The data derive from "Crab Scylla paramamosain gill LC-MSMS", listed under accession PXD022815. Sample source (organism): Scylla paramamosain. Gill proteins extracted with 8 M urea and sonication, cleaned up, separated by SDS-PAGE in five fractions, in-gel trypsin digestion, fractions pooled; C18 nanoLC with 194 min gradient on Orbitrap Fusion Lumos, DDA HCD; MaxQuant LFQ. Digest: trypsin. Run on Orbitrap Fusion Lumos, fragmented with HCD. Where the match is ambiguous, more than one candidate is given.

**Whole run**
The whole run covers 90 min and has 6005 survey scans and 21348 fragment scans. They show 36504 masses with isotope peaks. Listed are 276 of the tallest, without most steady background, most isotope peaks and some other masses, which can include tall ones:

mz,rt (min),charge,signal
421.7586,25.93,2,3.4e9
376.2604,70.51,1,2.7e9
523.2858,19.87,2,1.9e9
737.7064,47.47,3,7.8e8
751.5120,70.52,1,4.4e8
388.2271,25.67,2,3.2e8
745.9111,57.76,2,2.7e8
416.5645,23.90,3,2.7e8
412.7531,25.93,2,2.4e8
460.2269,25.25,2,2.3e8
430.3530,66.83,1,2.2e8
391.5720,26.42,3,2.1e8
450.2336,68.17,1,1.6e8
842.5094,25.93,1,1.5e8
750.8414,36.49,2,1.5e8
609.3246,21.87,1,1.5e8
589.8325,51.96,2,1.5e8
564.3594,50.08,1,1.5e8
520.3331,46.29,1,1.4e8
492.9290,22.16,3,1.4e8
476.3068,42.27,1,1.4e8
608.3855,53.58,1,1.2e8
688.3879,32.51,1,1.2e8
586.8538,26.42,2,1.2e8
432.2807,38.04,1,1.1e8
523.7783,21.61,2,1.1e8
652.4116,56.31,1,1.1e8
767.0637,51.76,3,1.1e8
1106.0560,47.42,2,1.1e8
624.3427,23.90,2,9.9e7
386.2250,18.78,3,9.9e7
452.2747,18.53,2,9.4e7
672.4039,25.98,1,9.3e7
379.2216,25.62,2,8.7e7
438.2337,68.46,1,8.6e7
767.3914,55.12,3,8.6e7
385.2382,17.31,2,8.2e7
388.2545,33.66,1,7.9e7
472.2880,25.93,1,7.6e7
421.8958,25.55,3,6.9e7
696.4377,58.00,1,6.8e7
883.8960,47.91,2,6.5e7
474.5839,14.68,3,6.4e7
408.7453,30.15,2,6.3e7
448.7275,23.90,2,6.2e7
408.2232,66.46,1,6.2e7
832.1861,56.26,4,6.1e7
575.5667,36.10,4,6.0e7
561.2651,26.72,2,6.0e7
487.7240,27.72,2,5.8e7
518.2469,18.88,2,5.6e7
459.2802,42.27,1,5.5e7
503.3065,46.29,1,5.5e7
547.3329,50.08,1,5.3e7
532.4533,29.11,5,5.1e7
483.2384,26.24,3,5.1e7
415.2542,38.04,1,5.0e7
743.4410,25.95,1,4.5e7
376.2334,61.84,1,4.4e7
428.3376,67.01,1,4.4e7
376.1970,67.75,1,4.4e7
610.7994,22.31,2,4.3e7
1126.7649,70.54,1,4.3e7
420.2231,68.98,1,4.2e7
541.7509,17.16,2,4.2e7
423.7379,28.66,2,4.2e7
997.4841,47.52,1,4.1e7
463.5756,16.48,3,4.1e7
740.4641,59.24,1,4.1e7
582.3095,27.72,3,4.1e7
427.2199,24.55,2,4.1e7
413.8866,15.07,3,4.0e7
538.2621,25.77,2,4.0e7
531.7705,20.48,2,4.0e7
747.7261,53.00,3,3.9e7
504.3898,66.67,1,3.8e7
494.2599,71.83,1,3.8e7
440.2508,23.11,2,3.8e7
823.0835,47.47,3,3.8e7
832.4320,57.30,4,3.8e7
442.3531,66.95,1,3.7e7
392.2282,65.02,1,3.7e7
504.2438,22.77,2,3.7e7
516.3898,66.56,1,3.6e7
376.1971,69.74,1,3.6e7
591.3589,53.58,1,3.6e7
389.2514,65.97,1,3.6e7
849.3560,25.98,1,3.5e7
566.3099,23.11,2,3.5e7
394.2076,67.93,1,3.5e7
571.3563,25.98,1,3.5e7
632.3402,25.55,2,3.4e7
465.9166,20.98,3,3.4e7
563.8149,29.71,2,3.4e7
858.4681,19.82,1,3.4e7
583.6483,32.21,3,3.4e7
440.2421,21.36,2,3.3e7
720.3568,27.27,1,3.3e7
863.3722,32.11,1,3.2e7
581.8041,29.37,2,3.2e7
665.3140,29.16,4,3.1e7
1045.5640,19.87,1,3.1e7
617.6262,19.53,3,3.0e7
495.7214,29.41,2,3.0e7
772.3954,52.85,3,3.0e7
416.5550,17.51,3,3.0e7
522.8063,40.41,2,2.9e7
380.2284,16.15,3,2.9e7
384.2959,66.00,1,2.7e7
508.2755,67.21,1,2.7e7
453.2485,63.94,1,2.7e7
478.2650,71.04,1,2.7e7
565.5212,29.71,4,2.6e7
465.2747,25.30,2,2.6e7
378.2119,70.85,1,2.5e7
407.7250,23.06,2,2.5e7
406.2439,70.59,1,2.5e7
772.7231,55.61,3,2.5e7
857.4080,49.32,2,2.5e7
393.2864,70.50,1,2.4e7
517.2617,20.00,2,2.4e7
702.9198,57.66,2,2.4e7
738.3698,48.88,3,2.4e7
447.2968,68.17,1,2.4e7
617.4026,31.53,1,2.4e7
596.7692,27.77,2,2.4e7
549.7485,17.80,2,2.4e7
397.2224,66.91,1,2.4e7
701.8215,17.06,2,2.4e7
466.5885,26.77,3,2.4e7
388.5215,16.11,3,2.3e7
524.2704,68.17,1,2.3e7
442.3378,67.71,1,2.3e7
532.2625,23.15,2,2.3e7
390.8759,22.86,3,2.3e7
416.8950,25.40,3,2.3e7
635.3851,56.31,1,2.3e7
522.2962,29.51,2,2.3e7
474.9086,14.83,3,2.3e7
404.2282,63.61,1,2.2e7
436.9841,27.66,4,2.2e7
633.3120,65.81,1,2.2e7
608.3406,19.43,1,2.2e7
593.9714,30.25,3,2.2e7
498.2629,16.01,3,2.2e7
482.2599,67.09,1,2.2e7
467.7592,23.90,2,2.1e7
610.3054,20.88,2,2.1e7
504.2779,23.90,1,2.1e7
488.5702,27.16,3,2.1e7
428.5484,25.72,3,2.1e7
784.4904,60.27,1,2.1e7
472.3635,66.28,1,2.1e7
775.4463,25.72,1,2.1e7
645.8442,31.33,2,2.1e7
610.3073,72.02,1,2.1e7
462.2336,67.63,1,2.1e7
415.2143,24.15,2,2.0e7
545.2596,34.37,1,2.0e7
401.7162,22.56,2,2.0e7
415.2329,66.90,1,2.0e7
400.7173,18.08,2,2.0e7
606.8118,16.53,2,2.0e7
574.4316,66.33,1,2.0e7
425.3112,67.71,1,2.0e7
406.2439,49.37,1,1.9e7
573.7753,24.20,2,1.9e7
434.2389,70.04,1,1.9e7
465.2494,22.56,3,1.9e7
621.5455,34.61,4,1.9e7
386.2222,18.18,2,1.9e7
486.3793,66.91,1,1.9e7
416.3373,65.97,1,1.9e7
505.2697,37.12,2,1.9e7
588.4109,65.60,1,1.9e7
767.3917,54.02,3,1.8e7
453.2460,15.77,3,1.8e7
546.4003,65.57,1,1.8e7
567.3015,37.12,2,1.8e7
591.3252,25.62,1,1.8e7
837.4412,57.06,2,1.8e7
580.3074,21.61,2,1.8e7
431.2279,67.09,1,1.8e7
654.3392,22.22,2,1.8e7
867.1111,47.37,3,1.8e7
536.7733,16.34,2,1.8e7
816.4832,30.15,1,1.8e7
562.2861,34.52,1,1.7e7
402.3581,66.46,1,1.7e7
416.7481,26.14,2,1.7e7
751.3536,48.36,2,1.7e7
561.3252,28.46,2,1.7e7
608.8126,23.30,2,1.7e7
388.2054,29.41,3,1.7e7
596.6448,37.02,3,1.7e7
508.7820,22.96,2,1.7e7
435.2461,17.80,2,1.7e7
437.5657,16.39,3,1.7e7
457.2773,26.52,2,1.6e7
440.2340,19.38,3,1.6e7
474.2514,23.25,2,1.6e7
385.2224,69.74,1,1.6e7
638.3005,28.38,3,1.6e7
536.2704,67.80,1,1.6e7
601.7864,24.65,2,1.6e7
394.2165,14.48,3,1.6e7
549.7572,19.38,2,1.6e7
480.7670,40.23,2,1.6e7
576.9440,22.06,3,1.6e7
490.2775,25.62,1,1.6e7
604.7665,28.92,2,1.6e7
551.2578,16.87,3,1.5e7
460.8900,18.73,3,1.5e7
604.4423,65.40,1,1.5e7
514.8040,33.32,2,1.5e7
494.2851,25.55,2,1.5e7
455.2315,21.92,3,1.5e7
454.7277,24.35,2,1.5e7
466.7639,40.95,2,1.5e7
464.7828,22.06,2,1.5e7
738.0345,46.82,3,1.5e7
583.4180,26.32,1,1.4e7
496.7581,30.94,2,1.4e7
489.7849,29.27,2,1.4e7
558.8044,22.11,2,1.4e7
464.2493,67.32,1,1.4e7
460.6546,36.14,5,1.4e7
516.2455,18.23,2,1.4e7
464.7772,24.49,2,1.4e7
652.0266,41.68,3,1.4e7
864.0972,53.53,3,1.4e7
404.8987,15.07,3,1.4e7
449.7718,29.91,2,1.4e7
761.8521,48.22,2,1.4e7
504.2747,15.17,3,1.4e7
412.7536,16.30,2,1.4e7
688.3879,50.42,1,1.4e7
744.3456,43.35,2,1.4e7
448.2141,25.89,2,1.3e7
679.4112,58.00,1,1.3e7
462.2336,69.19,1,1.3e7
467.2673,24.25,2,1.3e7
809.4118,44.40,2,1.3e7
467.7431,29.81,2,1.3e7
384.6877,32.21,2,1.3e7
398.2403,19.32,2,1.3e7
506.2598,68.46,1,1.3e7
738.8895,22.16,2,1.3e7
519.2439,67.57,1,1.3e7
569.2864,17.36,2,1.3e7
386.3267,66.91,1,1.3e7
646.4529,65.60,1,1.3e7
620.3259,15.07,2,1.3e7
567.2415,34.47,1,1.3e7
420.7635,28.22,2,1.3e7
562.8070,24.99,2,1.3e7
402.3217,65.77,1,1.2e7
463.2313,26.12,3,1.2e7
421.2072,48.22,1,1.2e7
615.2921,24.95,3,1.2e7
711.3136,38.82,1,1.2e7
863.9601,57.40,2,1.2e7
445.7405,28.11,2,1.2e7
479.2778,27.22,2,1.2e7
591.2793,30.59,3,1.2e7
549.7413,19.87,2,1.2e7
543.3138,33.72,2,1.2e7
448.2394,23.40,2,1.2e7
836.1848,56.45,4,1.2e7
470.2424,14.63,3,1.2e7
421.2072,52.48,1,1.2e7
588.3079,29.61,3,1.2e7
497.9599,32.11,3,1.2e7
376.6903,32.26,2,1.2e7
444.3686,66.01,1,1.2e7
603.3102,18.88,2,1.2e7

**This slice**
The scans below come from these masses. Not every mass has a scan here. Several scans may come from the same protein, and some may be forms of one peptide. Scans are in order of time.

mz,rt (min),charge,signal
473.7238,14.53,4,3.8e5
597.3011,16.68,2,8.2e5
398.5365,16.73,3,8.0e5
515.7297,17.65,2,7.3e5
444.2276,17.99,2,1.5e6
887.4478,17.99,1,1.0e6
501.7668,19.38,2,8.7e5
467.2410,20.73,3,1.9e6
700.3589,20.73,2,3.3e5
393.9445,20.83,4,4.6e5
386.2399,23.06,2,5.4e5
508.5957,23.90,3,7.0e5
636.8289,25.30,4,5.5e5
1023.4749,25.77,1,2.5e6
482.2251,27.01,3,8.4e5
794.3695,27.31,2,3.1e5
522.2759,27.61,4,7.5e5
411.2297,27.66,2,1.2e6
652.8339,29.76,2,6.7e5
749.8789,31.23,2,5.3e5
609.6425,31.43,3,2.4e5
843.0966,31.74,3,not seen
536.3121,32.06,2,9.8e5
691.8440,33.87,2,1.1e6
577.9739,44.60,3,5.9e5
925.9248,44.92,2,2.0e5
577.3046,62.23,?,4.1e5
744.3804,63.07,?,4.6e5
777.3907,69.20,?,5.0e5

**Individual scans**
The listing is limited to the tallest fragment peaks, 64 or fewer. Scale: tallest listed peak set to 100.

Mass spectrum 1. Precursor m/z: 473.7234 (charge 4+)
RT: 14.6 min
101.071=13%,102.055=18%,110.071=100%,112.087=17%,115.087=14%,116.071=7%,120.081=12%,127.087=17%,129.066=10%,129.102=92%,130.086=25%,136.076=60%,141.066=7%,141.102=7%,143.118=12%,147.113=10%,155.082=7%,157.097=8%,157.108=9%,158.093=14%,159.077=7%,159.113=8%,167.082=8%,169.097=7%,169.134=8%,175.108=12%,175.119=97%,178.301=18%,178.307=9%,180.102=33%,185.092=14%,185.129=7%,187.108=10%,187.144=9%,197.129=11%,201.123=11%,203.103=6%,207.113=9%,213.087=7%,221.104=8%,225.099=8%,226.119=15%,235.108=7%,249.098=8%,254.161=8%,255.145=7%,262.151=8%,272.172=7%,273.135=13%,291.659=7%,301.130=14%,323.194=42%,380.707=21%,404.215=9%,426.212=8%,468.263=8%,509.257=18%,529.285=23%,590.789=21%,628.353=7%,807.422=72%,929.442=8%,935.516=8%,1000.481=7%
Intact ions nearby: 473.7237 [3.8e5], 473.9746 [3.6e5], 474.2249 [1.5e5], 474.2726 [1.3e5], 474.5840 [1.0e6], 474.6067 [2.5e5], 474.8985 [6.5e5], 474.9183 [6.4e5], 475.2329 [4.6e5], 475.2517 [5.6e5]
Ranked matches: {"LM[+15.9949]EGQHYAADDVSQRR": 0.90}
From: Spectrin alpha chain (O3P69_001268, A0AAW0UPI8)
Peak assignments:
mz,ion
101.071,immonium Q
102.055,immonium E
110.071,immonium H
112.087,immonium R-NH3
136.076,immonium Y
157.108,y1-H2O
158.093,y1-NH3
175.119,y1
197.129,b2-CH4SO
323.194,y5++
380.707,y6++
509.257,y9++
529.285,y4-NH3
590.789,y10++
628.353,y5-NH3
929.442,y8-NH3
1000.481,y9-NH3

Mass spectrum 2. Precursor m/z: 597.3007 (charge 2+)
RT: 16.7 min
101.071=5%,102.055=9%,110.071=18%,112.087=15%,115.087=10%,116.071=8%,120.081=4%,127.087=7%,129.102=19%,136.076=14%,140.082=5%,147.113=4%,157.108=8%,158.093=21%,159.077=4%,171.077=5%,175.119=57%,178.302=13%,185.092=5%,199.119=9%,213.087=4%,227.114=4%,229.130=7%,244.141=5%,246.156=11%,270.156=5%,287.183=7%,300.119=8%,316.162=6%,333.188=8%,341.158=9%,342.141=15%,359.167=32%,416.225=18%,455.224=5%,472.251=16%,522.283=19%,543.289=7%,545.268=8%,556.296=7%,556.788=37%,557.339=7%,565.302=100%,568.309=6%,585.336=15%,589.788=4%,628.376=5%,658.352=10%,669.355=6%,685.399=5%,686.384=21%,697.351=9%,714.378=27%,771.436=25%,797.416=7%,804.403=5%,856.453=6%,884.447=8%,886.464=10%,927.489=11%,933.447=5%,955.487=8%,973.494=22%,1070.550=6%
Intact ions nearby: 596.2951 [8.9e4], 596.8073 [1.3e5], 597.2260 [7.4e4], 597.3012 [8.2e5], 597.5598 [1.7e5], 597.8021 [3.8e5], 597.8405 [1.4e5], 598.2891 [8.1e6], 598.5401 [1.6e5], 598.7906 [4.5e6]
Ranked matches: {"RSDLLEM[+15.9949]SAR": 0.99}
From: Spectrin alpha chain (O3P69_001268, A0AAW0UPI8)
Peak assignments:
mz,ion
102.055,immonium E
112.087,immonium R-NH3
157.108,y1-H2O
158.093,y1-NH3
175.119,y1
227.114,b2-NH3
229.130,y2-NH3
244.141,b2
246.156,y2
316.162,y3-NH3
333.188,y3
341.158,b3-H2O
342.141,b3-NH3
359.167,b3
416.225,y4-CH4SO
455.224,b4-NH3
472.251,b4
545.268,y5-CH4SO
557.339,a5
565.302,p-CH4SO++
568.309,b5-NH3
585.336,b5
658.352,y6-CH4SO
686.384,a6
697.351,b6-NH3
714.378,b6
771.436,y7-CH4SO
797.416,b7-CH4SO
884.447,b8-CH4SO
886.464,y8-CH4SO
955.487,b9-CH4SO
973.494,y9-CH4SO

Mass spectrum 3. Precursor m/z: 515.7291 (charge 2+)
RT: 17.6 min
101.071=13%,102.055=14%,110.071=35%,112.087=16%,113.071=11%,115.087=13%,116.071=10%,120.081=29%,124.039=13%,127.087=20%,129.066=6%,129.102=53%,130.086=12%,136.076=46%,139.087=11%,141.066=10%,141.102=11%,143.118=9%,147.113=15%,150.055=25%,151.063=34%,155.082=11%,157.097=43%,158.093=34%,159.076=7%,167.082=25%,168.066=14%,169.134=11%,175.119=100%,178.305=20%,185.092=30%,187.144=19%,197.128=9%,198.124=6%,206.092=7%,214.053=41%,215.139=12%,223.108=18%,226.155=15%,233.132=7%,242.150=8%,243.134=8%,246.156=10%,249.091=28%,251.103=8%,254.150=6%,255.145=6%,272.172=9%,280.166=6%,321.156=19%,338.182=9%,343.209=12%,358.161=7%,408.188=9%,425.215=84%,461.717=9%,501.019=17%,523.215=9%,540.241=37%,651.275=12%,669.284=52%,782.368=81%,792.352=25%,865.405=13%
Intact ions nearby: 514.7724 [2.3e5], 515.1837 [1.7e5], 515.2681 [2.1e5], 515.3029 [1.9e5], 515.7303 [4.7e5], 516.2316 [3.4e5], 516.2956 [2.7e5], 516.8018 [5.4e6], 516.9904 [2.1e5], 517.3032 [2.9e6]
Ranked matches: {"TM[+15.9949]LEDSYR": 0.99}
From: Spectrin alpha chain (O3P69_001268, A0AAW0UPI8)
Peak assignments:
mz,ion
102.055,immonium E
112.087,immonium R-NH3
136.076,immonium Y
158.093,y1-NH3
175.119,y1
185.092,b2-CH4SO
249.091,b2
321.156,y2-NH3
338.182,y2
358.161,int LED
408.188,y3-NH3
425.215,y3
523.215,y4-NH3
540.241,y4
651.275,y5-H2O
669.284,y5
782.368,y6
865.405,y7-CH4SO

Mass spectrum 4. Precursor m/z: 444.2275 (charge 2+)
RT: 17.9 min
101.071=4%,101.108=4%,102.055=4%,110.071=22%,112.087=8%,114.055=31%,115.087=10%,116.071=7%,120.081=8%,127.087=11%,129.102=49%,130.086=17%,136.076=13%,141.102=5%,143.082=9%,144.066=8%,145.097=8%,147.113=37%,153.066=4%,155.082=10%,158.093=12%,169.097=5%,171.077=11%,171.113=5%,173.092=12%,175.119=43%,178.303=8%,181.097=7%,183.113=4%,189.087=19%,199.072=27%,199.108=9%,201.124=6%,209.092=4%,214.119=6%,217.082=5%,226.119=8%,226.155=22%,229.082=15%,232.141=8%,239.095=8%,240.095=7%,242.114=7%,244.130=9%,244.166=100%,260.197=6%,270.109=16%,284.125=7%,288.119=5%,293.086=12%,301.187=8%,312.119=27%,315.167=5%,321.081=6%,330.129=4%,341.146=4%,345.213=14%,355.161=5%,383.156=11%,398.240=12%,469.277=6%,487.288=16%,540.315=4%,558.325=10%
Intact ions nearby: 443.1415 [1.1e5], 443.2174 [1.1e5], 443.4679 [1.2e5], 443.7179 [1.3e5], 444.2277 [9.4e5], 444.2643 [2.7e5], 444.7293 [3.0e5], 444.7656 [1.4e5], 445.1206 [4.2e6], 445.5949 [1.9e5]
Ranked matches: {"[+42.0106]-ADTAAATPK": 0.99}
From: Histone H1-like protein (D2DSM6)
Peak assignments:
mz,ion
101.108,immonium K
114.055,b1
129.102,y1-H2O
130.086,y1-NH3
147.113,y1
214.119,int AAA
226.119,int TAA-H2O
226.155,y2-H2O
229.082,b2
244.130,int TAA
244.166,y2
270.109,int DTA-H2O
288.119,int DTA
312.119,b3-H2O
315.167,int TAAA
330.129,b3
345.213,y3
383.156,b4-H2O
398.240,y4-H2O
469.277,y5-H2O
487.288,y5
540.315,y6-H2O
558.325,y6

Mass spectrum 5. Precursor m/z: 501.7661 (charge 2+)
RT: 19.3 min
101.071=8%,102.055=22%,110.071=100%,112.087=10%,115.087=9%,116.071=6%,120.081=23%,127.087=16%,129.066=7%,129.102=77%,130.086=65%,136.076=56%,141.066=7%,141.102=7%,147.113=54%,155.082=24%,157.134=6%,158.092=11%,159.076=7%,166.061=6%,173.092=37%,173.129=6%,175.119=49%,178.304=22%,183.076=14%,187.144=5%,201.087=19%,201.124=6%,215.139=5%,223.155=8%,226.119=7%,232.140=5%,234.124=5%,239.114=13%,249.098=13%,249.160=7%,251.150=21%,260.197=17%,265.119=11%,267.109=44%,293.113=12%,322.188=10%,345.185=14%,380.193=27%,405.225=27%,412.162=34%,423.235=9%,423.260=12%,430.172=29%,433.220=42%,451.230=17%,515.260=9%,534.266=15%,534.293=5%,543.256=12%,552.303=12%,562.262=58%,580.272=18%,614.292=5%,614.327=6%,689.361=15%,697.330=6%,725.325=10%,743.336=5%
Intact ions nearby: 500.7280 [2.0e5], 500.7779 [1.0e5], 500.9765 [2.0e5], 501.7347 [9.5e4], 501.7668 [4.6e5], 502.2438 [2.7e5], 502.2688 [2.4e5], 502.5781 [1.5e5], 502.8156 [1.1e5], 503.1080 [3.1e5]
Ranked matches: {"EALHEYLK": 0.99}
From: formyltetrahydrofolate dehydrogenase (O3P69_018098, A0AAW0THQ8)
Peak assignments:
mz,ion
102.055,a1
110.071,immonium H
129.102,y1-H2O
130.086,y1-NH3
136.076,immonium Y
147.113,y1
173.092,a2
183.076,b2-H2O
201.087,b2
223.155,int LH-CO
226.119,b4++
239.114,int HE-CO
249.098,int HE-H2O
251.150,int LH
260.197,y2
265.119,int EY-CO
267.109,int HE
293.113,int EY
322.188,int ALH
345.185,y5++
380.193,int LHE
412.162,int HEY-H2O
423.235,a4
423.260,y3
430.172,int HEY
433.220,b4-H2O
451.230,b4
534.293,y4-H2O
543.256,int LHEY
552.303,y4
562.262,b5-H2O
580.272,b5
689.361,y5
725.325,b6-H2O
743.336,b6

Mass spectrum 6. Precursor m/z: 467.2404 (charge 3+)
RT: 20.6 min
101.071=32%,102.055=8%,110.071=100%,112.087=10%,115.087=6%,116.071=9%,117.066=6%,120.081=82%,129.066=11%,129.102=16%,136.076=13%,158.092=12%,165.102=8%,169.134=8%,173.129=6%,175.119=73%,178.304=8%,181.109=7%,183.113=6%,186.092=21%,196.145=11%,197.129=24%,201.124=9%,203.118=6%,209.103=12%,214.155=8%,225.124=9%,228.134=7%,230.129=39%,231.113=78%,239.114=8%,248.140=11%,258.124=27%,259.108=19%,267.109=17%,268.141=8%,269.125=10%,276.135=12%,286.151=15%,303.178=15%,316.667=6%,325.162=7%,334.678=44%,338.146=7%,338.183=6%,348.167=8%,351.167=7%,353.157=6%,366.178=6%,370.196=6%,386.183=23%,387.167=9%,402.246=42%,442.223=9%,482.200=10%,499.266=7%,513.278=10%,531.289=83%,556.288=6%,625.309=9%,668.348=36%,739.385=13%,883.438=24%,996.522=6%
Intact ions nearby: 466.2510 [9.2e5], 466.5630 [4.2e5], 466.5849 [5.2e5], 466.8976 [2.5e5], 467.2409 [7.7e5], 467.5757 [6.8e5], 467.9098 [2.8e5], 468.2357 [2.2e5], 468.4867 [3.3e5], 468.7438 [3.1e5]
Ranked matches: {"QFQLGSAHEVQR": 0.99}
From: Spectrin alpha chain (O3P69_001268, A0AAW0UPI8)
Peak assignments:
mz,ion
101.071,a1
102.055,immonium E
110.071,immonium H
112.087,immonium R-NH3
120.081,immonium F
158.092,y1-NH3
175.119,y1
181.109,int AH-CO
209.103,int AH
228.134,int VQ
239.114,int HE-CO
248.140,a2
258.124,b2-H2O
259.108,b2-NH3
267.109,int HE
276.135,b2
286.151,y2-NH3
303.178,y2
334.678,y5++
338.146,int AHE
348.167,int HEV-H2O
353.157,int GSAH
366.178,int HEV
370.196,y6++
386.183,b3-H2O
387.167,b3-NH3
402.246,y3
442.223,y8++
499.266,b4-H2O
513.278,y4-H2O
531.289,y4
556.288,b5-H2O
668.348,y5
739.385,y6
883.438,y8
996.522,y9

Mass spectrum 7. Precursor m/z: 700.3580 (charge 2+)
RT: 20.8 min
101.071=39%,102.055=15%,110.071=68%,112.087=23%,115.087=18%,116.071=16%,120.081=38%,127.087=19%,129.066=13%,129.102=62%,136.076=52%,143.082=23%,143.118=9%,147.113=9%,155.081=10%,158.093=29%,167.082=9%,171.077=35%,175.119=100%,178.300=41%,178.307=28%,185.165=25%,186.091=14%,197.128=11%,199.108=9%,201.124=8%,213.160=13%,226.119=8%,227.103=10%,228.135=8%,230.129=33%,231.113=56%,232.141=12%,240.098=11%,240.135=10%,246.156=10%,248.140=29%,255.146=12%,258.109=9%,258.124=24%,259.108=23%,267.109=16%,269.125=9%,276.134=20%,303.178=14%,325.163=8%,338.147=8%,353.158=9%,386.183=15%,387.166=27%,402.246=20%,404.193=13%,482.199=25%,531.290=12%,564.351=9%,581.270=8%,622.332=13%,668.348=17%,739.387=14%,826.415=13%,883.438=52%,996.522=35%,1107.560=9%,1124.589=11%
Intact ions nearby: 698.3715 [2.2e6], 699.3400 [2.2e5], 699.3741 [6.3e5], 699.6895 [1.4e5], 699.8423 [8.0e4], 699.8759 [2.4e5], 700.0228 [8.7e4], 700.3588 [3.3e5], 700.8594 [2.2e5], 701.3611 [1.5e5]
Same neutral mass as scan 6, in a different charge state and at about the same time. Recurring here: that scan's y1, y2, y3, y4, y5, y6, y8 and y9.
Ranked matches: {"QFQLGSAHEVQR": 0.99}
From: Spectrin alpha chain (O3P69_001268, A0AAW0UPI8)
Peak assignments:
mz,ion
101.071,a1
102.055,immonium E
110.071,immonium H
112.087,immonium R-NH3
120.081,immonium F
158.093,y1-NH3
175.119,y1
228.135,int VQ
248.140,a2
258.124,b2-H2O
259.108,b2-NH3
267.109,int HE
276.134,b2
303.178,y2
338.147,int AHE
353.158,int GSAH
386.183,b3-H2O
387.166,b3-NH3
402.246,y3
404.193,b3
531.290,y4
668.348,y5
739.387,y6
826.415,y7
883.438,y8
996.522,y9
1107.560,y10-NH3
1124.589,y10

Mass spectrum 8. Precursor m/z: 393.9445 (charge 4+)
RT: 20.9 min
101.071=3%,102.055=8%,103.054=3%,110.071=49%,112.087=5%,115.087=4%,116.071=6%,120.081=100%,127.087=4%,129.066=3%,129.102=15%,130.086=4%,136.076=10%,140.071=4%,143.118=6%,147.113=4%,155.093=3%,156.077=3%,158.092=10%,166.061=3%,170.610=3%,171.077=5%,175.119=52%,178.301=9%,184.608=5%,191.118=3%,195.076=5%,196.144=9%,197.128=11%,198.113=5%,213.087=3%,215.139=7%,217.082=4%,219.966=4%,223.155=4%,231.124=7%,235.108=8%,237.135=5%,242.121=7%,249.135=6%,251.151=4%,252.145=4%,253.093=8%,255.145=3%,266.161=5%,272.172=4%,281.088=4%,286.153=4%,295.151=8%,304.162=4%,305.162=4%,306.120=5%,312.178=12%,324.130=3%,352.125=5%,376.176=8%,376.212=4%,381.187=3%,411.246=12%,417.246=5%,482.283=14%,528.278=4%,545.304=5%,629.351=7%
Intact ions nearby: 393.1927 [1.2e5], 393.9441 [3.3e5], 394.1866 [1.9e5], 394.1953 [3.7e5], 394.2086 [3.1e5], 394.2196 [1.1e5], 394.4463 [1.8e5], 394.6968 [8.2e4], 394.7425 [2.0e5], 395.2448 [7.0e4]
Ranked matches: {"KHDAFETDFAVHR": 0.99}
From: Spectrin alpha chain (O3P69_001268, A0AAW0UPI8)
Peak assignments:
mz,ion
102.055,immonium E
110.071,immonium H
112.087,immonium R-NH3
120.081,immonium F
158.092,y1-NH3
175.119,y1
217.082,int TD
237.135,int VH
249.135,b2-NH3
253.093,int HD
266.161,b2
295.151,y2-NH3
312.178,y2
324.130,int HDA
381.187,b3
411.246,y3
482.283,y4
629.351,y5

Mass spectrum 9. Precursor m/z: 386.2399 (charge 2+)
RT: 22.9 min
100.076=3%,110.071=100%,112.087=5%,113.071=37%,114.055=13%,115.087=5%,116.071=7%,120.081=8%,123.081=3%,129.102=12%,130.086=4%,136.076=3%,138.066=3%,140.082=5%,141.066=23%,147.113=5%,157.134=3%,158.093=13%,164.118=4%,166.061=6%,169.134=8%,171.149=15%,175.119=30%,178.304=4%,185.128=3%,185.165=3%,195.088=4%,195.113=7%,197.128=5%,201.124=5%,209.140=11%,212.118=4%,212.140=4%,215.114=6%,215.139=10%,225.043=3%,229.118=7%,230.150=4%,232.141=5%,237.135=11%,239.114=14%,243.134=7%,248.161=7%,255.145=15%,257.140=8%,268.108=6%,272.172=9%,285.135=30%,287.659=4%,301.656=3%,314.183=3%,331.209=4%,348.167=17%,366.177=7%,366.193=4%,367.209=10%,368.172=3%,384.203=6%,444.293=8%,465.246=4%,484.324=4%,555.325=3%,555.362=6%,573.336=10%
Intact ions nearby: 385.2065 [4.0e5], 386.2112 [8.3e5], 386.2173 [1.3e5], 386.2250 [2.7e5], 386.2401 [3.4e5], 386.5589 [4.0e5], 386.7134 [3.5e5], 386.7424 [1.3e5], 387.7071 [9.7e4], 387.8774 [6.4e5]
Ranked matches: {"VVELVGR": 0.99}
From: TOM1-like protein 2 (O3P69_014361, A0AAW0TAU5)
Peak assignments:
mz,ion
112.087,immonium R-NH3
158.093,y1-NH3
171.149,a2
175.119,y1
215.114,y2-NH3
232.141,y2
314.183,y3-NH3
331.209,y3
444.293,y4
555.325,y5-H2O
573.336,y5
Likely also present: HVEVHALVPR (3+, m/z 386.22): b2 237.135, y2 272.172, b3 366.177, b4 465.246, y4 484.324, y5 555.362

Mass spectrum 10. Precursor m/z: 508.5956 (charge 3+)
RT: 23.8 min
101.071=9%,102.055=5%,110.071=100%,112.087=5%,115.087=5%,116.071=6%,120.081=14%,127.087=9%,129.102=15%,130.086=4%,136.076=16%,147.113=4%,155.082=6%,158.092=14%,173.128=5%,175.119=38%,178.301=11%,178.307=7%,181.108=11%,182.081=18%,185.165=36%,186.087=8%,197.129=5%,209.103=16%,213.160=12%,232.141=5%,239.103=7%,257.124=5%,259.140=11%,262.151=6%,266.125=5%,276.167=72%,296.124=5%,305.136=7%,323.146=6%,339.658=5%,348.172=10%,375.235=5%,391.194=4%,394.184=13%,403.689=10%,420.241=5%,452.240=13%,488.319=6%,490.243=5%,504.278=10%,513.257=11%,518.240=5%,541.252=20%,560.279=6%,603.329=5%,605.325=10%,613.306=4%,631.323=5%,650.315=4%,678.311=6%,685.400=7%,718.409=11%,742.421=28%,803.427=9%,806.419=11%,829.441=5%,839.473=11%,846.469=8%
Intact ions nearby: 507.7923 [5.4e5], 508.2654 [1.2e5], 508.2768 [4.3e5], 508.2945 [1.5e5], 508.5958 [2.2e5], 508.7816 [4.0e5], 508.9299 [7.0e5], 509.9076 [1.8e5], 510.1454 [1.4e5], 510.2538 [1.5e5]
Ranked matches: {"HANAFHQLLTDTR": 0.99}
From: Spectrin alpha chain (O3P69_001268, A0AAW0UPI8)
Peak assignments:
mz,ion
101.071,immonium Q
110.071,immonium H
112.087,immonium R-NH3
120.081,immonium F
158.092,y1-NH3
175.119,y1
181.108,a2
186.087,int AN
209.103,b2
257.124,int ANA
259.140,y2-NH3
266.125,int HQ
276.167,y2
305.136,b3-H2O
323.146,b3
339.658,b6++
391.194,y3
394.184,b4
403.689,b7++
513.257,a5
541.252,b5
605.325,y5
650.315,a6
678.311,b6
718.409,y6
829.441,y7-NH3
846.469,y7

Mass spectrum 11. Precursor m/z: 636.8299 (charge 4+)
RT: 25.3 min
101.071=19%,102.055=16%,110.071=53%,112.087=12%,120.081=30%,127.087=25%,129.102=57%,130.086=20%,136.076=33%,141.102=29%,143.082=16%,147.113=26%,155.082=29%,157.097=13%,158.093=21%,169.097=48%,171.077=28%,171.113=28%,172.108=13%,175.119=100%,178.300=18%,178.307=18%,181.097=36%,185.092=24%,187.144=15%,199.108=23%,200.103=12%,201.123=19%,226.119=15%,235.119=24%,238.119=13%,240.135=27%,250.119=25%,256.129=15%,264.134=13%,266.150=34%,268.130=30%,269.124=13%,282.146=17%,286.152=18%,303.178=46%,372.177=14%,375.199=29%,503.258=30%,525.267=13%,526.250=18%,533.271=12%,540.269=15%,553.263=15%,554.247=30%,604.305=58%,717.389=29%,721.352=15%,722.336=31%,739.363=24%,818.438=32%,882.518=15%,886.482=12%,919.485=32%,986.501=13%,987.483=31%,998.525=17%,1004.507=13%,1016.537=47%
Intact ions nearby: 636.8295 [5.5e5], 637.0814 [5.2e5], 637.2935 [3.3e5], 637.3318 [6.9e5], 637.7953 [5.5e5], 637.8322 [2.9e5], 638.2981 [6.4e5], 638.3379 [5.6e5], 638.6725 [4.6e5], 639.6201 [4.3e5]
Ranked matches: {"QAPHHPAPPAPTSPAAPTTLTAEQR": 0.90}
From: TOM1-like protein 2 (O3P69_014361, A0AAW0TAU5)
Peak assignments:
mz,ion
101.071,a1
102.055,immonium E
110.071,immonium H
112.087,immonium R-NH3
141.102,int AP-CO
143.082,int AA
157.097,int SP-CO
158.093,y1-NH3
169.097,int AP
171.113,int PT-CO
172.108,a2
175.119,y1
181.097,int PT-H2O
185.092,int SP
199.108,int PT
200.103,b2
235.119,int PH
238.119,int SPA-H2O
240.135,int PAA
256.129,int SPA
266.150,int PAP
286.152,y2-NH3
303.178,y2
372.177,int PHH
503.258,y4
525.267,int PTSPAA
540.269,int PHHPA
553.263,b5-H2O
554.247,b5-NH3
604.305,y5
717.389,y6
721.352,b7-H2O
722.336,b7-NH3
739.363,b7
818.438,y7
919.485,y8
986.501,b10-H2O
987.483,b10-NH3
998.525,y9-H2O
1004.507,b10
1016.537,y9

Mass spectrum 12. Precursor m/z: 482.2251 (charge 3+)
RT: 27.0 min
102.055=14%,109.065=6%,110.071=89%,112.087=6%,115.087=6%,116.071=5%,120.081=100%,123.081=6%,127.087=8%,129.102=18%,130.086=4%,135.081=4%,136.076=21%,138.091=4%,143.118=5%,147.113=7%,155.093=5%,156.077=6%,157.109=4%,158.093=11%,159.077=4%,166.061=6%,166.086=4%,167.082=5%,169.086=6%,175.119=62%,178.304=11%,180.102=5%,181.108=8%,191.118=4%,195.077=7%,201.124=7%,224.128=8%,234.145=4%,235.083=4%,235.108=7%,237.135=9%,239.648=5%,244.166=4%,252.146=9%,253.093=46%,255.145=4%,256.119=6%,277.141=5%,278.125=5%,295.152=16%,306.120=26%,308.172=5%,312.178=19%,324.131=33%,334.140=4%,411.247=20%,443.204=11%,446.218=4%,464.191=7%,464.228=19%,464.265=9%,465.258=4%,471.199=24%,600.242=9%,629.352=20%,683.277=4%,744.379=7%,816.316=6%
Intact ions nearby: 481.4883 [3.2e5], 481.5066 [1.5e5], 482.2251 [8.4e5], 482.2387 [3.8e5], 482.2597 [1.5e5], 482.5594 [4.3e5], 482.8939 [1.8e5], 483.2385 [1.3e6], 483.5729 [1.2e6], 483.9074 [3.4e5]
Relative to scan 8, the neutral mass is about 128.10 Da lighter. The peaks in common include scan 8's y1, y2, y3 and y5. Shifted by that mass: that scan's b3 to 253.093 (b2 here).
Ranked matches: {"HDAFETDFAVHR": 0.99}
From: Spectrin alpha chain (O3P69_001268, A0AAW0UPI8)
Peak assignments:
mz,ion
102.055,immonium E
110.071,immonium H
112.087,immonium R-NH3
120.081,immonium F
157.109,y1-H2O
158.093,y1-NH3
175.119,y1
235.083,b2-H2O
237.135,int VH
253.093,b2
295.152,y2-NH3
306.120,b3-H2O
308.172,int AVH
312.178,y2
324.131,b3
334.140,int DAF
411.247,y3
443.204,a4
465.258,y4-NH3
471.199,b4
600.242,b5
629.352,y5
683.277,b6-H2O
744.379,y6
816.316,b7

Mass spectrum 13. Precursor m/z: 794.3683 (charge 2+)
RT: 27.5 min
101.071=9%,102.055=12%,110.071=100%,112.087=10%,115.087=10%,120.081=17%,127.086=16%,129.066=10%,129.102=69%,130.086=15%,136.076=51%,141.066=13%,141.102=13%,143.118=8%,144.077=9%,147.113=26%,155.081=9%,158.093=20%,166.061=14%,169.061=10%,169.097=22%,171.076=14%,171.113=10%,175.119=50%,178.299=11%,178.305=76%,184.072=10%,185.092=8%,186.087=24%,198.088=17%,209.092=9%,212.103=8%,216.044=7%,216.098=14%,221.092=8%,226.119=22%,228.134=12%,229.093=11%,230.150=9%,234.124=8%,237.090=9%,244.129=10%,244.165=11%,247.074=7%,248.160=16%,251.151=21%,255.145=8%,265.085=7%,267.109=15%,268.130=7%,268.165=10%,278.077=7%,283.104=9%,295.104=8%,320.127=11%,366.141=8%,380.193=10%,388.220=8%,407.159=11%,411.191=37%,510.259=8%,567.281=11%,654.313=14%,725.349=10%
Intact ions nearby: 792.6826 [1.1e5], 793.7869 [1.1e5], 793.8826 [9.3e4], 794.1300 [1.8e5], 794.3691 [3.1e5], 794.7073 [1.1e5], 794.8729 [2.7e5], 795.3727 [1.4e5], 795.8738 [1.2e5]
Ranked matches: {"ANNTEYGLASGVM[+31.9898]TK": 0.90}
From: formyltetrahydrofolate dehydrogenase (O3P69_018098, A0AAW0THQ8)
Peak assignments:
mz,ion
102.055,immonium E
129.102,y1-H2O
130.086,y1-NH3
136.076,immonium Y
147.113,y1
158.093,a2
169.061,b2-NH3
186.087,b2
198.088,int ASG-H2O
216.098,int ASG
226.119,int SGV-H2O
230.150,y2-H2O
244.129,int SGV
248.160,y2
283.104,b3-NH3
320.127,int GVM[+31.9898]
407.159,int SGVM[+31.9898]
411.191,y3
510.259,y4
567.281,y5
654.313,y6
725.349,y7

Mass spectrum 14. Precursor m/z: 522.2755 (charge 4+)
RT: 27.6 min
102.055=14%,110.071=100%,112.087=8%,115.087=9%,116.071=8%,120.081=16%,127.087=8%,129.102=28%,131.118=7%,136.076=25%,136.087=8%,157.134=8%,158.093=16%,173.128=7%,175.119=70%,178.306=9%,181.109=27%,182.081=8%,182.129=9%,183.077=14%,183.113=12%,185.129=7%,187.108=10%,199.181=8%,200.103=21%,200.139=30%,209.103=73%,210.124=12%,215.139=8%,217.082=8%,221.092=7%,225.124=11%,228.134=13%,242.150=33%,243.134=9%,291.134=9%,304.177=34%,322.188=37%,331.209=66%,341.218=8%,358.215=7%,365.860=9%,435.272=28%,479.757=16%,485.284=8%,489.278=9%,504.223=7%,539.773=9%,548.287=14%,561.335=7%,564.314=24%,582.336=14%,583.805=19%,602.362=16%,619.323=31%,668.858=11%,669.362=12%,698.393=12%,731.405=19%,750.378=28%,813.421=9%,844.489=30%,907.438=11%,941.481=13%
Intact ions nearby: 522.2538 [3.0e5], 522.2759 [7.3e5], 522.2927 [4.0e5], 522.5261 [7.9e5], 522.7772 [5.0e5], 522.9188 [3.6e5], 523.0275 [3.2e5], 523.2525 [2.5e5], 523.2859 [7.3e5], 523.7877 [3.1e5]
Ranked matches: {"HALLEADVAAHQDRIDGVR": 0.99}
From: Spectrin alpha chain (O3P69_001268, A0AAW0UPI8)
Peak assignments:
mz,ion
102.055,immonium E
110.071,immonium H
112.087,immonium R-NH3
157.134,int AL-CO
158.093,y1-NH3
175.119,y1
181.109,a2
185.129,int AL
209.103,b2
215.139,int LE-CO
225.124,int LE-H2O
242.150,int VAA
243.134,int LE
304.177,b3-H2O
322.188,b3
331.209,y3
358.215,y6++
365.860,y9+++
435.272,b4
479.757,y8++
539.773,y9-NH3++
548.287,y9++
564.314,b5
583.805,y10++
619.323,y11++
668.858,y12++
669.362,y12++ M+1
698.393,y6-NH3
750.378,b7
813.421,y7-NH3
941.481,y8-NH3

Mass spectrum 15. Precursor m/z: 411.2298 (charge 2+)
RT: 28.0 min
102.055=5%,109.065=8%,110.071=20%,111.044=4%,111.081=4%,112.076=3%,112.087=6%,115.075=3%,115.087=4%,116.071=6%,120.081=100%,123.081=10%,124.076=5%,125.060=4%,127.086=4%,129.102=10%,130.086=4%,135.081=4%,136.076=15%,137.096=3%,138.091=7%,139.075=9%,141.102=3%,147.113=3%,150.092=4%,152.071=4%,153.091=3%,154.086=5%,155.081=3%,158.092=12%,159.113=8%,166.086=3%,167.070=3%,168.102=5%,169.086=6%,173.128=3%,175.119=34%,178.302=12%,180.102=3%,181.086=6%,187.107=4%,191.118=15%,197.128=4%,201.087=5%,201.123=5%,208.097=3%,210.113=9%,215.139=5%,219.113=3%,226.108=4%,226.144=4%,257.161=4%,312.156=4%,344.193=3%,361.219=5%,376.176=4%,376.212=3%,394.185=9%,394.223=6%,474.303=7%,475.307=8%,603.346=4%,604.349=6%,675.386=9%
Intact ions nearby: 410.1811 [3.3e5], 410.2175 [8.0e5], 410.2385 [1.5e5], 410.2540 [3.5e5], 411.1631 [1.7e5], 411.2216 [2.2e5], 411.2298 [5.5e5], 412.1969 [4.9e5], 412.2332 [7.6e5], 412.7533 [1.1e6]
Ranked matches: {"FAELSVR": 0.95}
From: formyltetrahydrofolate dehydrogenase (O3P69_018098, A0AAW0THQ8)
Peak assignments:
mz,ion
102.055,immonium E
112.087,immonium R-NH3
120.081,immonium F
158.092,y1-NH3
175.119,y1
191.118,a2
219.113,b2
257.161,y2-NH3
344.193,y3-NH3
361.219,y3
474.303,y4
603.346,y5

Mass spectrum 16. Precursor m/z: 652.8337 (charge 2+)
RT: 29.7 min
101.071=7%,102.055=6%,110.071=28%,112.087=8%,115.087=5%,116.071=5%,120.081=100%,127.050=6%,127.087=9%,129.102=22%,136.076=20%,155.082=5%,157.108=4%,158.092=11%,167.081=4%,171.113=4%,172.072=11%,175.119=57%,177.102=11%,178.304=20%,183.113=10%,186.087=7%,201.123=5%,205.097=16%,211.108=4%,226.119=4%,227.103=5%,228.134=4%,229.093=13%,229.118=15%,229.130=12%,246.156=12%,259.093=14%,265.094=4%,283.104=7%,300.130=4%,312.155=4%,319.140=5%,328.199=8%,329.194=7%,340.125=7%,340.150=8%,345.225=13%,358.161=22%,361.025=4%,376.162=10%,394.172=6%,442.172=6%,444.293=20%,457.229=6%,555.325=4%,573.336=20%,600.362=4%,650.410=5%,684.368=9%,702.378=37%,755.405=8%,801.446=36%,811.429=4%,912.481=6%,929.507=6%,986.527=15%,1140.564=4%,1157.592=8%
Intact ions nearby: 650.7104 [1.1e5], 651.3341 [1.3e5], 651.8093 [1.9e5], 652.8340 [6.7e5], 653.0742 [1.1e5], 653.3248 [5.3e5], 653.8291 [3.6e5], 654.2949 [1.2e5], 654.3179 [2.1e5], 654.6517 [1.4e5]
Ranked matches: {"FGNGQVEEVVAR": 0.99}
From: formyltetrahydrofolate dehydrogenase (O3P69_018098, A0AAW0THQ8)
Peak assignments:
mz,ion
101.071,immonium Q
102.055,immonium E
112.087,immonium R-NH3
120.081,immonium F
157.108,y1-H2O
158.092,y1-NH3
171.113,int VA
172.072,int GN
175.119,y1
177.102,a2
186.087,int GQ
201.123,int VE-CO
205.097,b2
211.108,int VE-H2O
228.134,int QV
229.093,int GNG
229.118,int VE
229.130,y2-NH3
246.156,y2
259.093,int EE
300.130,int NGQ
319.140,b3
328.199,y3-NH3
340.150,int VEE-H2O
345.225,y3
358.161,int VEE
376.162,b4
444.293,y4
457.229,int VEEV
555.325,y5-H2O
573.336,y5
684.368,y6-H2O
702.378,y6
801.446,y7
912.481,y8-NH3
929.507,y8
986.527,y9
1140.564,y11-NH3
1157.592,y11

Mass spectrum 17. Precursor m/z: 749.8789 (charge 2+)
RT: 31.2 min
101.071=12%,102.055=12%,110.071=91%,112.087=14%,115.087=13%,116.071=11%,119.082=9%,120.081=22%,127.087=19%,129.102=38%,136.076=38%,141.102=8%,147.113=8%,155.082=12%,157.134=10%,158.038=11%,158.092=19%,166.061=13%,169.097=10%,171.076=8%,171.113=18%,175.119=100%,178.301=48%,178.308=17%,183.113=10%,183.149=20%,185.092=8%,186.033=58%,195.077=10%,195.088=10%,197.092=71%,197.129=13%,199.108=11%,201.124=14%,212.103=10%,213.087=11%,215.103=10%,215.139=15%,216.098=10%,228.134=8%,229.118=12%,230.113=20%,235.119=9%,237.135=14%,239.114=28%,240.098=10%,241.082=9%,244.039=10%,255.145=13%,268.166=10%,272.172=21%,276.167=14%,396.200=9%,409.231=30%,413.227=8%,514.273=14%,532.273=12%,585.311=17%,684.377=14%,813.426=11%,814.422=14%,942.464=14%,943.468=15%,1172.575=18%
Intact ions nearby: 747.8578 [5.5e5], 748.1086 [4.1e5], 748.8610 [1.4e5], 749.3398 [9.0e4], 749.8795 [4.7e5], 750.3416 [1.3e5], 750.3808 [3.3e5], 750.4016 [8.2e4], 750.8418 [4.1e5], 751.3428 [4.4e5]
Ranked matches: {"[+42.0106]-TALTQEEVATHTR": 0.99}
From: Kinesin light chain (O3P69_013283, A0AAW0TZM4)
Peak assignments:
mz,ion
101.071,immonium Q
102.055,immonium E
110.071,immonium H
112.087,immonium R-NH3
116.071,a1
158.092,y1-NH3
175.119,y1
197.092,b2-H2O
215.103,b2
276.167,y2
396.200,y3-NH3
413.227,y3
514.273,y4
585.311,y5
684.377,y6
813.426,y7
942.464,y8
943.468,y8 M+1

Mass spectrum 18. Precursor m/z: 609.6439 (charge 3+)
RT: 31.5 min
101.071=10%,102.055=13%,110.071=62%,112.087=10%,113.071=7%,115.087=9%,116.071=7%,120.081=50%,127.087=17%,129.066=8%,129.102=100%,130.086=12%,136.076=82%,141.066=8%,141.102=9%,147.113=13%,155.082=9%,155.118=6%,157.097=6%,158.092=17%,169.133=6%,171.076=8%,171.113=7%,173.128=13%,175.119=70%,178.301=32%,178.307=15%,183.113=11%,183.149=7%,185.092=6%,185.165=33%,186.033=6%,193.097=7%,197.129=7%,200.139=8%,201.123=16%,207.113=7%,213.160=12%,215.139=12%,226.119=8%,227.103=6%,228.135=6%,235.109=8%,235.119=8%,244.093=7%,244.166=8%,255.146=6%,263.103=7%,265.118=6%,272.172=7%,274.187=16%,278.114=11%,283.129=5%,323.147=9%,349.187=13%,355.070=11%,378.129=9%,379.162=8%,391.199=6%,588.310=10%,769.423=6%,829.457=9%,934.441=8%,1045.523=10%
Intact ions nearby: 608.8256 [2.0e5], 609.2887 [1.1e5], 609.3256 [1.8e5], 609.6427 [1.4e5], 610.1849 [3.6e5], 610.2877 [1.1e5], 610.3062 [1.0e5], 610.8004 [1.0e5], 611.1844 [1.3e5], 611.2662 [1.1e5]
Ranked matches: {"KFDDFKTDLQANEVR isolated at M+1": 0.80}
From: Spectrin alpha chain (O3P69_001268, A0AAW0UPI8), if the peptide is right
Peak assignments:
mz,ion
101.071,immonium Q
102.055,immonium E
112.087,immonium R-NH3
120.081,immonium F
158.092,y1-NH3
175.119,y1
274.187,y2
391.199,b3
588.310,y5
829.457,y7
1045.523,y9

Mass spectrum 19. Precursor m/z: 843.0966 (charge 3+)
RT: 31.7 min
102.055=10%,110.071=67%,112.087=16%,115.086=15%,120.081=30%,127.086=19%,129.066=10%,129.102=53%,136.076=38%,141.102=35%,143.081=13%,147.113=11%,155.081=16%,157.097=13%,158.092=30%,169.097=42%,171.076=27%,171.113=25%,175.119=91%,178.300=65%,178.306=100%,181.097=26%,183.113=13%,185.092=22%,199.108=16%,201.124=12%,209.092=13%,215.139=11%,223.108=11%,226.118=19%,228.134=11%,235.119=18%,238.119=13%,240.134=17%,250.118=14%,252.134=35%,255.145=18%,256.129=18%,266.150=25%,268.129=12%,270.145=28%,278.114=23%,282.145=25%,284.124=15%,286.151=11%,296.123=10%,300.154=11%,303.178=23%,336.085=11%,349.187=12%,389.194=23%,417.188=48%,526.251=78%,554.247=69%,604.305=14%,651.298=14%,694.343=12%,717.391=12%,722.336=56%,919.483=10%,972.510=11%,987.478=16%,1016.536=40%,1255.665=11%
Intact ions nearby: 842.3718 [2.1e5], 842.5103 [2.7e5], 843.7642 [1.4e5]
Against scan 11, the neutral mass is about 17.02 Da lighter. Shared peaks include that scan's y1, y2, y5, y6, y8 and y9. Moved by the same mass: that scan's b7 to 722.336, b10 to 987.478.
Ranked matches: {"[-17.0265]-QAPHHPAPPAPTSPAAPTTLTAEQR": 0.99}
From: TOM1-like protein 2 (O3P69_014361, A0AAW0TAU5)
Peak assignments:
mz,ion
102.055,immonium E
110.071,immonium H
112.087,immonium R-NH3
155.081,a2
158.092,y1-NH3
175.119,y1
238.119,int SPA-H2O
240.134,int PAA
252.134,y4++
256.129,int SPA
266.150,int PAP
270.145,int APT
282.145,int PTT-H2O
286.151,y2-NH3
300.154,int PTT
303.178,y2
389.194,a4
417.188,b4
526.251,a5
554.247,b5
604.305,y5
651.298,b6
694.343,a7
717.391,y6
722.336,b7
919.483,y8
987.478,b10
1016.536,y9
1255.665,y12

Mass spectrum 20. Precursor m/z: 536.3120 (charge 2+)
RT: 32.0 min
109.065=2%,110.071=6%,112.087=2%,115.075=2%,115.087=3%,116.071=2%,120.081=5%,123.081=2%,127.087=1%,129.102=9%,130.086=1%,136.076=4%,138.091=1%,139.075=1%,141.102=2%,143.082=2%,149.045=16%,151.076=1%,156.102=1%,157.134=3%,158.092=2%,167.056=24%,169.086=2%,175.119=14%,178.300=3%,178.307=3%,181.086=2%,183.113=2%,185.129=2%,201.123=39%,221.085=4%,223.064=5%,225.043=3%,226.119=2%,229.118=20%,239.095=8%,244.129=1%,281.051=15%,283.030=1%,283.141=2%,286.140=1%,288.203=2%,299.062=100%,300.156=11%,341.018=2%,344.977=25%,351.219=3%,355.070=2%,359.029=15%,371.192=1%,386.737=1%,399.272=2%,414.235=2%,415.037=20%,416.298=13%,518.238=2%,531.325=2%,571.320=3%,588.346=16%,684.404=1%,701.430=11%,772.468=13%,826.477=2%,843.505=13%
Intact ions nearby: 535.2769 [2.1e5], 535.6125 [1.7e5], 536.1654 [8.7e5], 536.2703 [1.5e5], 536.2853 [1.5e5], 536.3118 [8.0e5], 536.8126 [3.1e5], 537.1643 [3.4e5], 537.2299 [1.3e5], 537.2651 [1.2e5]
Ranked matches: {"DLAALGDKIR": 0.99}
From: Spectrin alpha chain (O3P69_001268, A0AAW0UPI8)
Peak assignments:
mz,ion
112.087,immonium R-NH3
158.092,y1-NH3
175.119,y1
201.123,a2
229.118,b2
286.140,int LGD
288.203,y2
300.156,b3
351.219,y6++
371.192,b4
386.737,y7++
399.272,y3-NH3
414.235,int LGDK
416.298,y3
531.325,y4
571.320,y5-NH3
588.346,y5
684.404,y6-NH3
701.430,y6
772.468,y7
826.477,y8-NH3
843.505,y8

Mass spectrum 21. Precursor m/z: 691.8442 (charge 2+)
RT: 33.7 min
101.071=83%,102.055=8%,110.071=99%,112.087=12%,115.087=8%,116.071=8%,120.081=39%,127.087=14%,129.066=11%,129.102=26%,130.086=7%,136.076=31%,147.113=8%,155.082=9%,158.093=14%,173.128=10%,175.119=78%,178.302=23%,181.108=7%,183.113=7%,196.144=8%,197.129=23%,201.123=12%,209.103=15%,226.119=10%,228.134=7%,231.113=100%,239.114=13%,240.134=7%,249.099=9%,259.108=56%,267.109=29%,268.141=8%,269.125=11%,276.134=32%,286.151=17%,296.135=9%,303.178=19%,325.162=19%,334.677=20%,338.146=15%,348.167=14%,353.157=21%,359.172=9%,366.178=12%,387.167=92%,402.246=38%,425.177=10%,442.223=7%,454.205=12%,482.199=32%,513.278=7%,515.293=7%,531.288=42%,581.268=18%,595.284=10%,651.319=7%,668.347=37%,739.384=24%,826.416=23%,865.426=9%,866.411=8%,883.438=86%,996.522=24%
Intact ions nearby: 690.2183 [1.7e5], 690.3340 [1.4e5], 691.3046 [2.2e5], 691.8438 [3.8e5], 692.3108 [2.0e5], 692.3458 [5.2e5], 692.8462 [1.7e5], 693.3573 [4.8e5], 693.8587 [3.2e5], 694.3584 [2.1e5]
Against scan 6, this peptide measures about 17.03 Da lighter. Recurring here: scan 6's y2, y3, y4, y5, y6, y8, y8++ and y9. Moved by the same mass: scan 6's b2 to 259.108.
Ranked matches: {"[-17.0265]-QFQLGSAHEVQR": 0.99}
From: Spectrin alpha chain (O3P69_001268, A0AAW0UPI8)
Peak assignments:
mz,ion
101.071,immonium Q
102.055,immonium E
110.071,immonium H
112.087,immonium R-NH3
120.081,immonium F
158.093,y1-NH3
175.119,y1
181.108,int AH-CO
209.103,int AH
228.134,int VQ
231.113,a2
239.114,int HE-CO
249.099,int HE-H2O
259.108,b2
267.109,int HE
276.134,int FQ
286.151,y2-NH3
296.135,int SAH
303.178,y2
338.146,int AHE
348.167,int HEV-H2O
353.157,int GSAH
359.172,a3
366.178,int HEV
387.167,b3
402.246,y3
425.177,int SAHE
442.223,y8++
513.278,y4-H2O
531.288,y4
651.319,y5-NH3
668.347,y5
739.384,y6
826.416,y7
865.426,y8-H2O
866.411,y8-NH3
883.438,y8
996.522,y9

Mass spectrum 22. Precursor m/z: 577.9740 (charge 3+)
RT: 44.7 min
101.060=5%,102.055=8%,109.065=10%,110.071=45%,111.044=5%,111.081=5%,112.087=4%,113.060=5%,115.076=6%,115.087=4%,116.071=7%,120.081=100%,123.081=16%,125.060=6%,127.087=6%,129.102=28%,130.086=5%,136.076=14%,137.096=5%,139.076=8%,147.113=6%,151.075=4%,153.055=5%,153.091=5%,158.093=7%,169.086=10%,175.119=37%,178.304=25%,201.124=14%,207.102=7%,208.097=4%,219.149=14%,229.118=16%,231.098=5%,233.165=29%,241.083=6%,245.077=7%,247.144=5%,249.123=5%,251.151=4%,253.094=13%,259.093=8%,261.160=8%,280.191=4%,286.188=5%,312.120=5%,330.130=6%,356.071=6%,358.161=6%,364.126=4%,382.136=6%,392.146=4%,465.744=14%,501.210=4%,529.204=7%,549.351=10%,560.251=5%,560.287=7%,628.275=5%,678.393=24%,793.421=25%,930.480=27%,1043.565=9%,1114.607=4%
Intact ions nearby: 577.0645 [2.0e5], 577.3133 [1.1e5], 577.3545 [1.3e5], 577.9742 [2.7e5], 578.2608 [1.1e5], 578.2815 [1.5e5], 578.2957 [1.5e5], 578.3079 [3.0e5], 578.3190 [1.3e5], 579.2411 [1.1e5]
Ranked matches: {"LFVEEAIHDEFVKR": 0.99}
From: formyltetrahydrofolate dehydrogenase (O3P69_018098, A0AAW0THQ8)
Peak assignments:
mz,ion
102.055,immonium E
110.071,immonium H
112.087,immonium R-NH3
120.081,immonium F
158.093,y1-NH3
175.119,y1
201.124,int VE-CO
219.149,int FV-CO
229.118,int VE
231.098,int EE-CO
233.165,a2
241.083,int EE-H2O
245.077,int DE
247.144,int FV
251.151,int IH
253.094,int HD
259.093,int EE
261.160,b2
286.188,y2-NH3
312.120,int EEA-H2O
330.130,int EEA
358.161,int VEE
364.126,int HDE-H2O
382.136,int HDE
392.146,int DEF
465.744,y7++
529.204,int HDEF
549.351,y4
678.393,y5
793.421,y6
930.480,y7
1043.565,y8
1114.607,y9

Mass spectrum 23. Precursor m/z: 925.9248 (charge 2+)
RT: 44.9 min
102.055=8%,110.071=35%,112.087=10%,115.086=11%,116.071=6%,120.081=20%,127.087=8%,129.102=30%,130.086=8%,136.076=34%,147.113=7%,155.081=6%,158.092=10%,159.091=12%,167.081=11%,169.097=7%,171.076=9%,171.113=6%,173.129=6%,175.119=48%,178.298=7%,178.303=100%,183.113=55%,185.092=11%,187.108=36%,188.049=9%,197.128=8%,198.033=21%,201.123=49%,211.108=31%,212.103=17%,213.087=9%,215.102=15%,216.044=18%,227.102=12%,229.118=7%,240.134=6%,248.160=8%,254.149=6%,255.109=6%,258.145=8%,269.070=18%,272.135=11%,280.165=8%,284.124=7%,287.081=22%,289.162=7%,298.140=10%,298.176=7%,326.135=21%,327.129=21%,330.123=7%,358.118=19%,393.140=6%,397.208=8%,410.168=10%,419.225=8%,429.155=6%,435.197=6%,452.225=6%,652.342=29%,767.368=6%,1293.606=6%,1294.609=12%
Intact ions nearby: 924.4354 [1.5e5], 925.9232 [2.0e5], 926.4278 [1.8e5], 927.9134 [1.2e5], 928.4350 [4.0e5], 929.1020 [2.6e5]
Ranked matches: {"EVDVDPNDTVDSLYNR": 0.90}
From: formyltetrahydrofolate dehydrogenase (O3P69_018098, A0AAW0THQ8)
Peak assignments:
mz,ion
102.055,a1
112.087,immonium R-NH3
136.076,immonium Y
158.092,y1-NH3
175.119,y1
201.123,a2
211.108,b2-H2O
229.118,b2
272.135,y2-NH3
289.162,y2
326.135,b3-H2O
327.129,int DPN
435.197,y3-NH3
452.225,y3
652.342,y5
767.368,y6
1293.606,y11

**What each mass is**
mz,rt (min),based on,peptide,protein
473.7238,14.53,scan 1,LM[+15.9949]EGQHYAADDVSQRR,Spectrin alpha chain (A0AAW0UPI8)
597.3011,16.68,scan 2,RSDLLEM[+15.9949]SAR,Spectrin alpha chain (A0AAW0UPI8)
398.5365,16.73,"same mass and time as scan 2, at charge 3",RSDLLEM[+15.9949]SAR,Spectrin alpha chain (A0AAW0UPI8)
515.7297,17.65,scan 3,TM[+15.9949]LEDSYR,Spectrin alpha chain (A0AAW0UPI8)
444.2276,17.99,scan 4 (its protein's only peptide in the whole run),[+42.0106]-ADTAAATPK,Histone H1-like protein (D2DSM6) (rests on one peptide)
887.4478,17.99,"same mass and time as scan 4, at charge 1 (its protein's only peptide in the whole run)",[+42.0106]-ADTAAATPK,Histone H1-like protein (D2DSM6) (rests on one peptide)
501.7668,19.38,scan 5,EALHEYLK,formyltetrahydrofolate dehydrogenase (A0AAW0THQ8)
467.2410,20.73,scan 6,QFQLGSAHEVQR,Spectrin alpha chain (A0AAW0UPI8)
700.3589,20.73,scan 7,QFQLGSAHEVQR,Spectrin alpha chain (A0AAW0UPI8)
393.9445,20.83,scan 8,KHDAFETDFAVHR,Spectrin alpha chain (A0AAW0UPI8)
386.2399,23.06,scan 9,VVELVGR,TOM1-like protein 2 (A0AAW0TAU5)
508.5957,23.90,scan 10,HANAFHQLLTDTR,Spectrin alpha chain (A0AAW0UPI8)
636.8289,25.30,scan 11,QAPHHPAPPAPTSPAAPTTLTAEQR,TOM1-like protein 2 (A0AAW0TAU5)
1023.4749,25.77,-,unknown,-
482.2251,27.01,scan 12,HDAFETDFAVHR,Spectrin alpha chain (A0AAW0UPI8)
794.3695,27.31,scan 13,ANNTEYGLASGVM[+31.9898]TK,formyltetrahydrofolate dehydrogenase (A0AAW0THQ8)
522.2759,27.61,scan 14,HALLEADVAAHQDRIDGVR,Spectrin alpha chain (A0AAW0UPI8)
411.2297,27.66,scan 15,FAELSVR,formyltetrahydrofolate dehydrogenase (A0AAW0THQ8)
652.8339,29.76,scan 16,FGNGQVEEVVAR,formyltetrahydrofolate dehydrogenase (A0AAW0THQ8)
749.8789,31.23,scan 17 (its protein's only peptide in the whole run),[+42.0106]-TALTQEEVATHTR,Kinesin light chain (A0AAW0TZM4) (rests on one peptide)
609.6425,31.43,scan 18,KFDDFKTDLQANEVR isolated at M+1 (uncertain),"Spectrin alpha chain (A0AAW0UPI8), if the peptide is right"
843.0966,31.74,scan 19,[-17.0265]-QAPHHPAPPAPTSPAAPTTLTAEQR,TOM1-like protein 2 (A0AAW0TAU5)
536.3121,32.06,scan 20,DLAALGDKIR,Spectrin alpha chain (A0AAW0UPI8)
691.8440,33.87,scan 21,[-17.0265]-QFQLGSAHEVQR,Spectrin alpha chain (A0AAW0UPI8)
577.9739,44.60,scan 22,LFVEEAIHDEFVKR,formyltetrahydrofolate dehydrogenase (A0AAW0THQ8)
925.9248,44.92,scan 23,EVDVDPNDTVDSLYNR,formyltetrahydrofolate dehydrogenase (A0AAW0THQ8)
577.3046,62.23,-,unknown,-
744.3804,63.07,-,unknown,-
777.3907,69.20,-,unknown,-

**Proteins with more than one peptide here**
- Scans 1, 2, 3, 6, 7, 8, 10, 12, 14, 20 and 21: 9 peptides of Spectrin alpha chain (O3P69_001268, A0AAW0UPI8). These scans cover residues 537-552, 559-568, 571-578, 724-742, 1174-1185, 1229-1238, 1859-1871 and 2161-2173 of its 2429 residues. Scan 18 may belong here too.
- Scans 5, 13, 15, 16, 22 and 23: 6 peptides of formyltetrahydrofolate dehydrogenase (O3P69_018098, A0AAW0THQ8). These scans cover residues 205-220, 660-666, 764-777, 866-892 and 938-945 of its 953 residues.
- Scans 9, 11 and 19: 2 peptides of TOM1-like protein 2 (O3P69_014361, A0AAW0TAU5). These scans cover residues 303-327 and 378-384 of its 600 residues.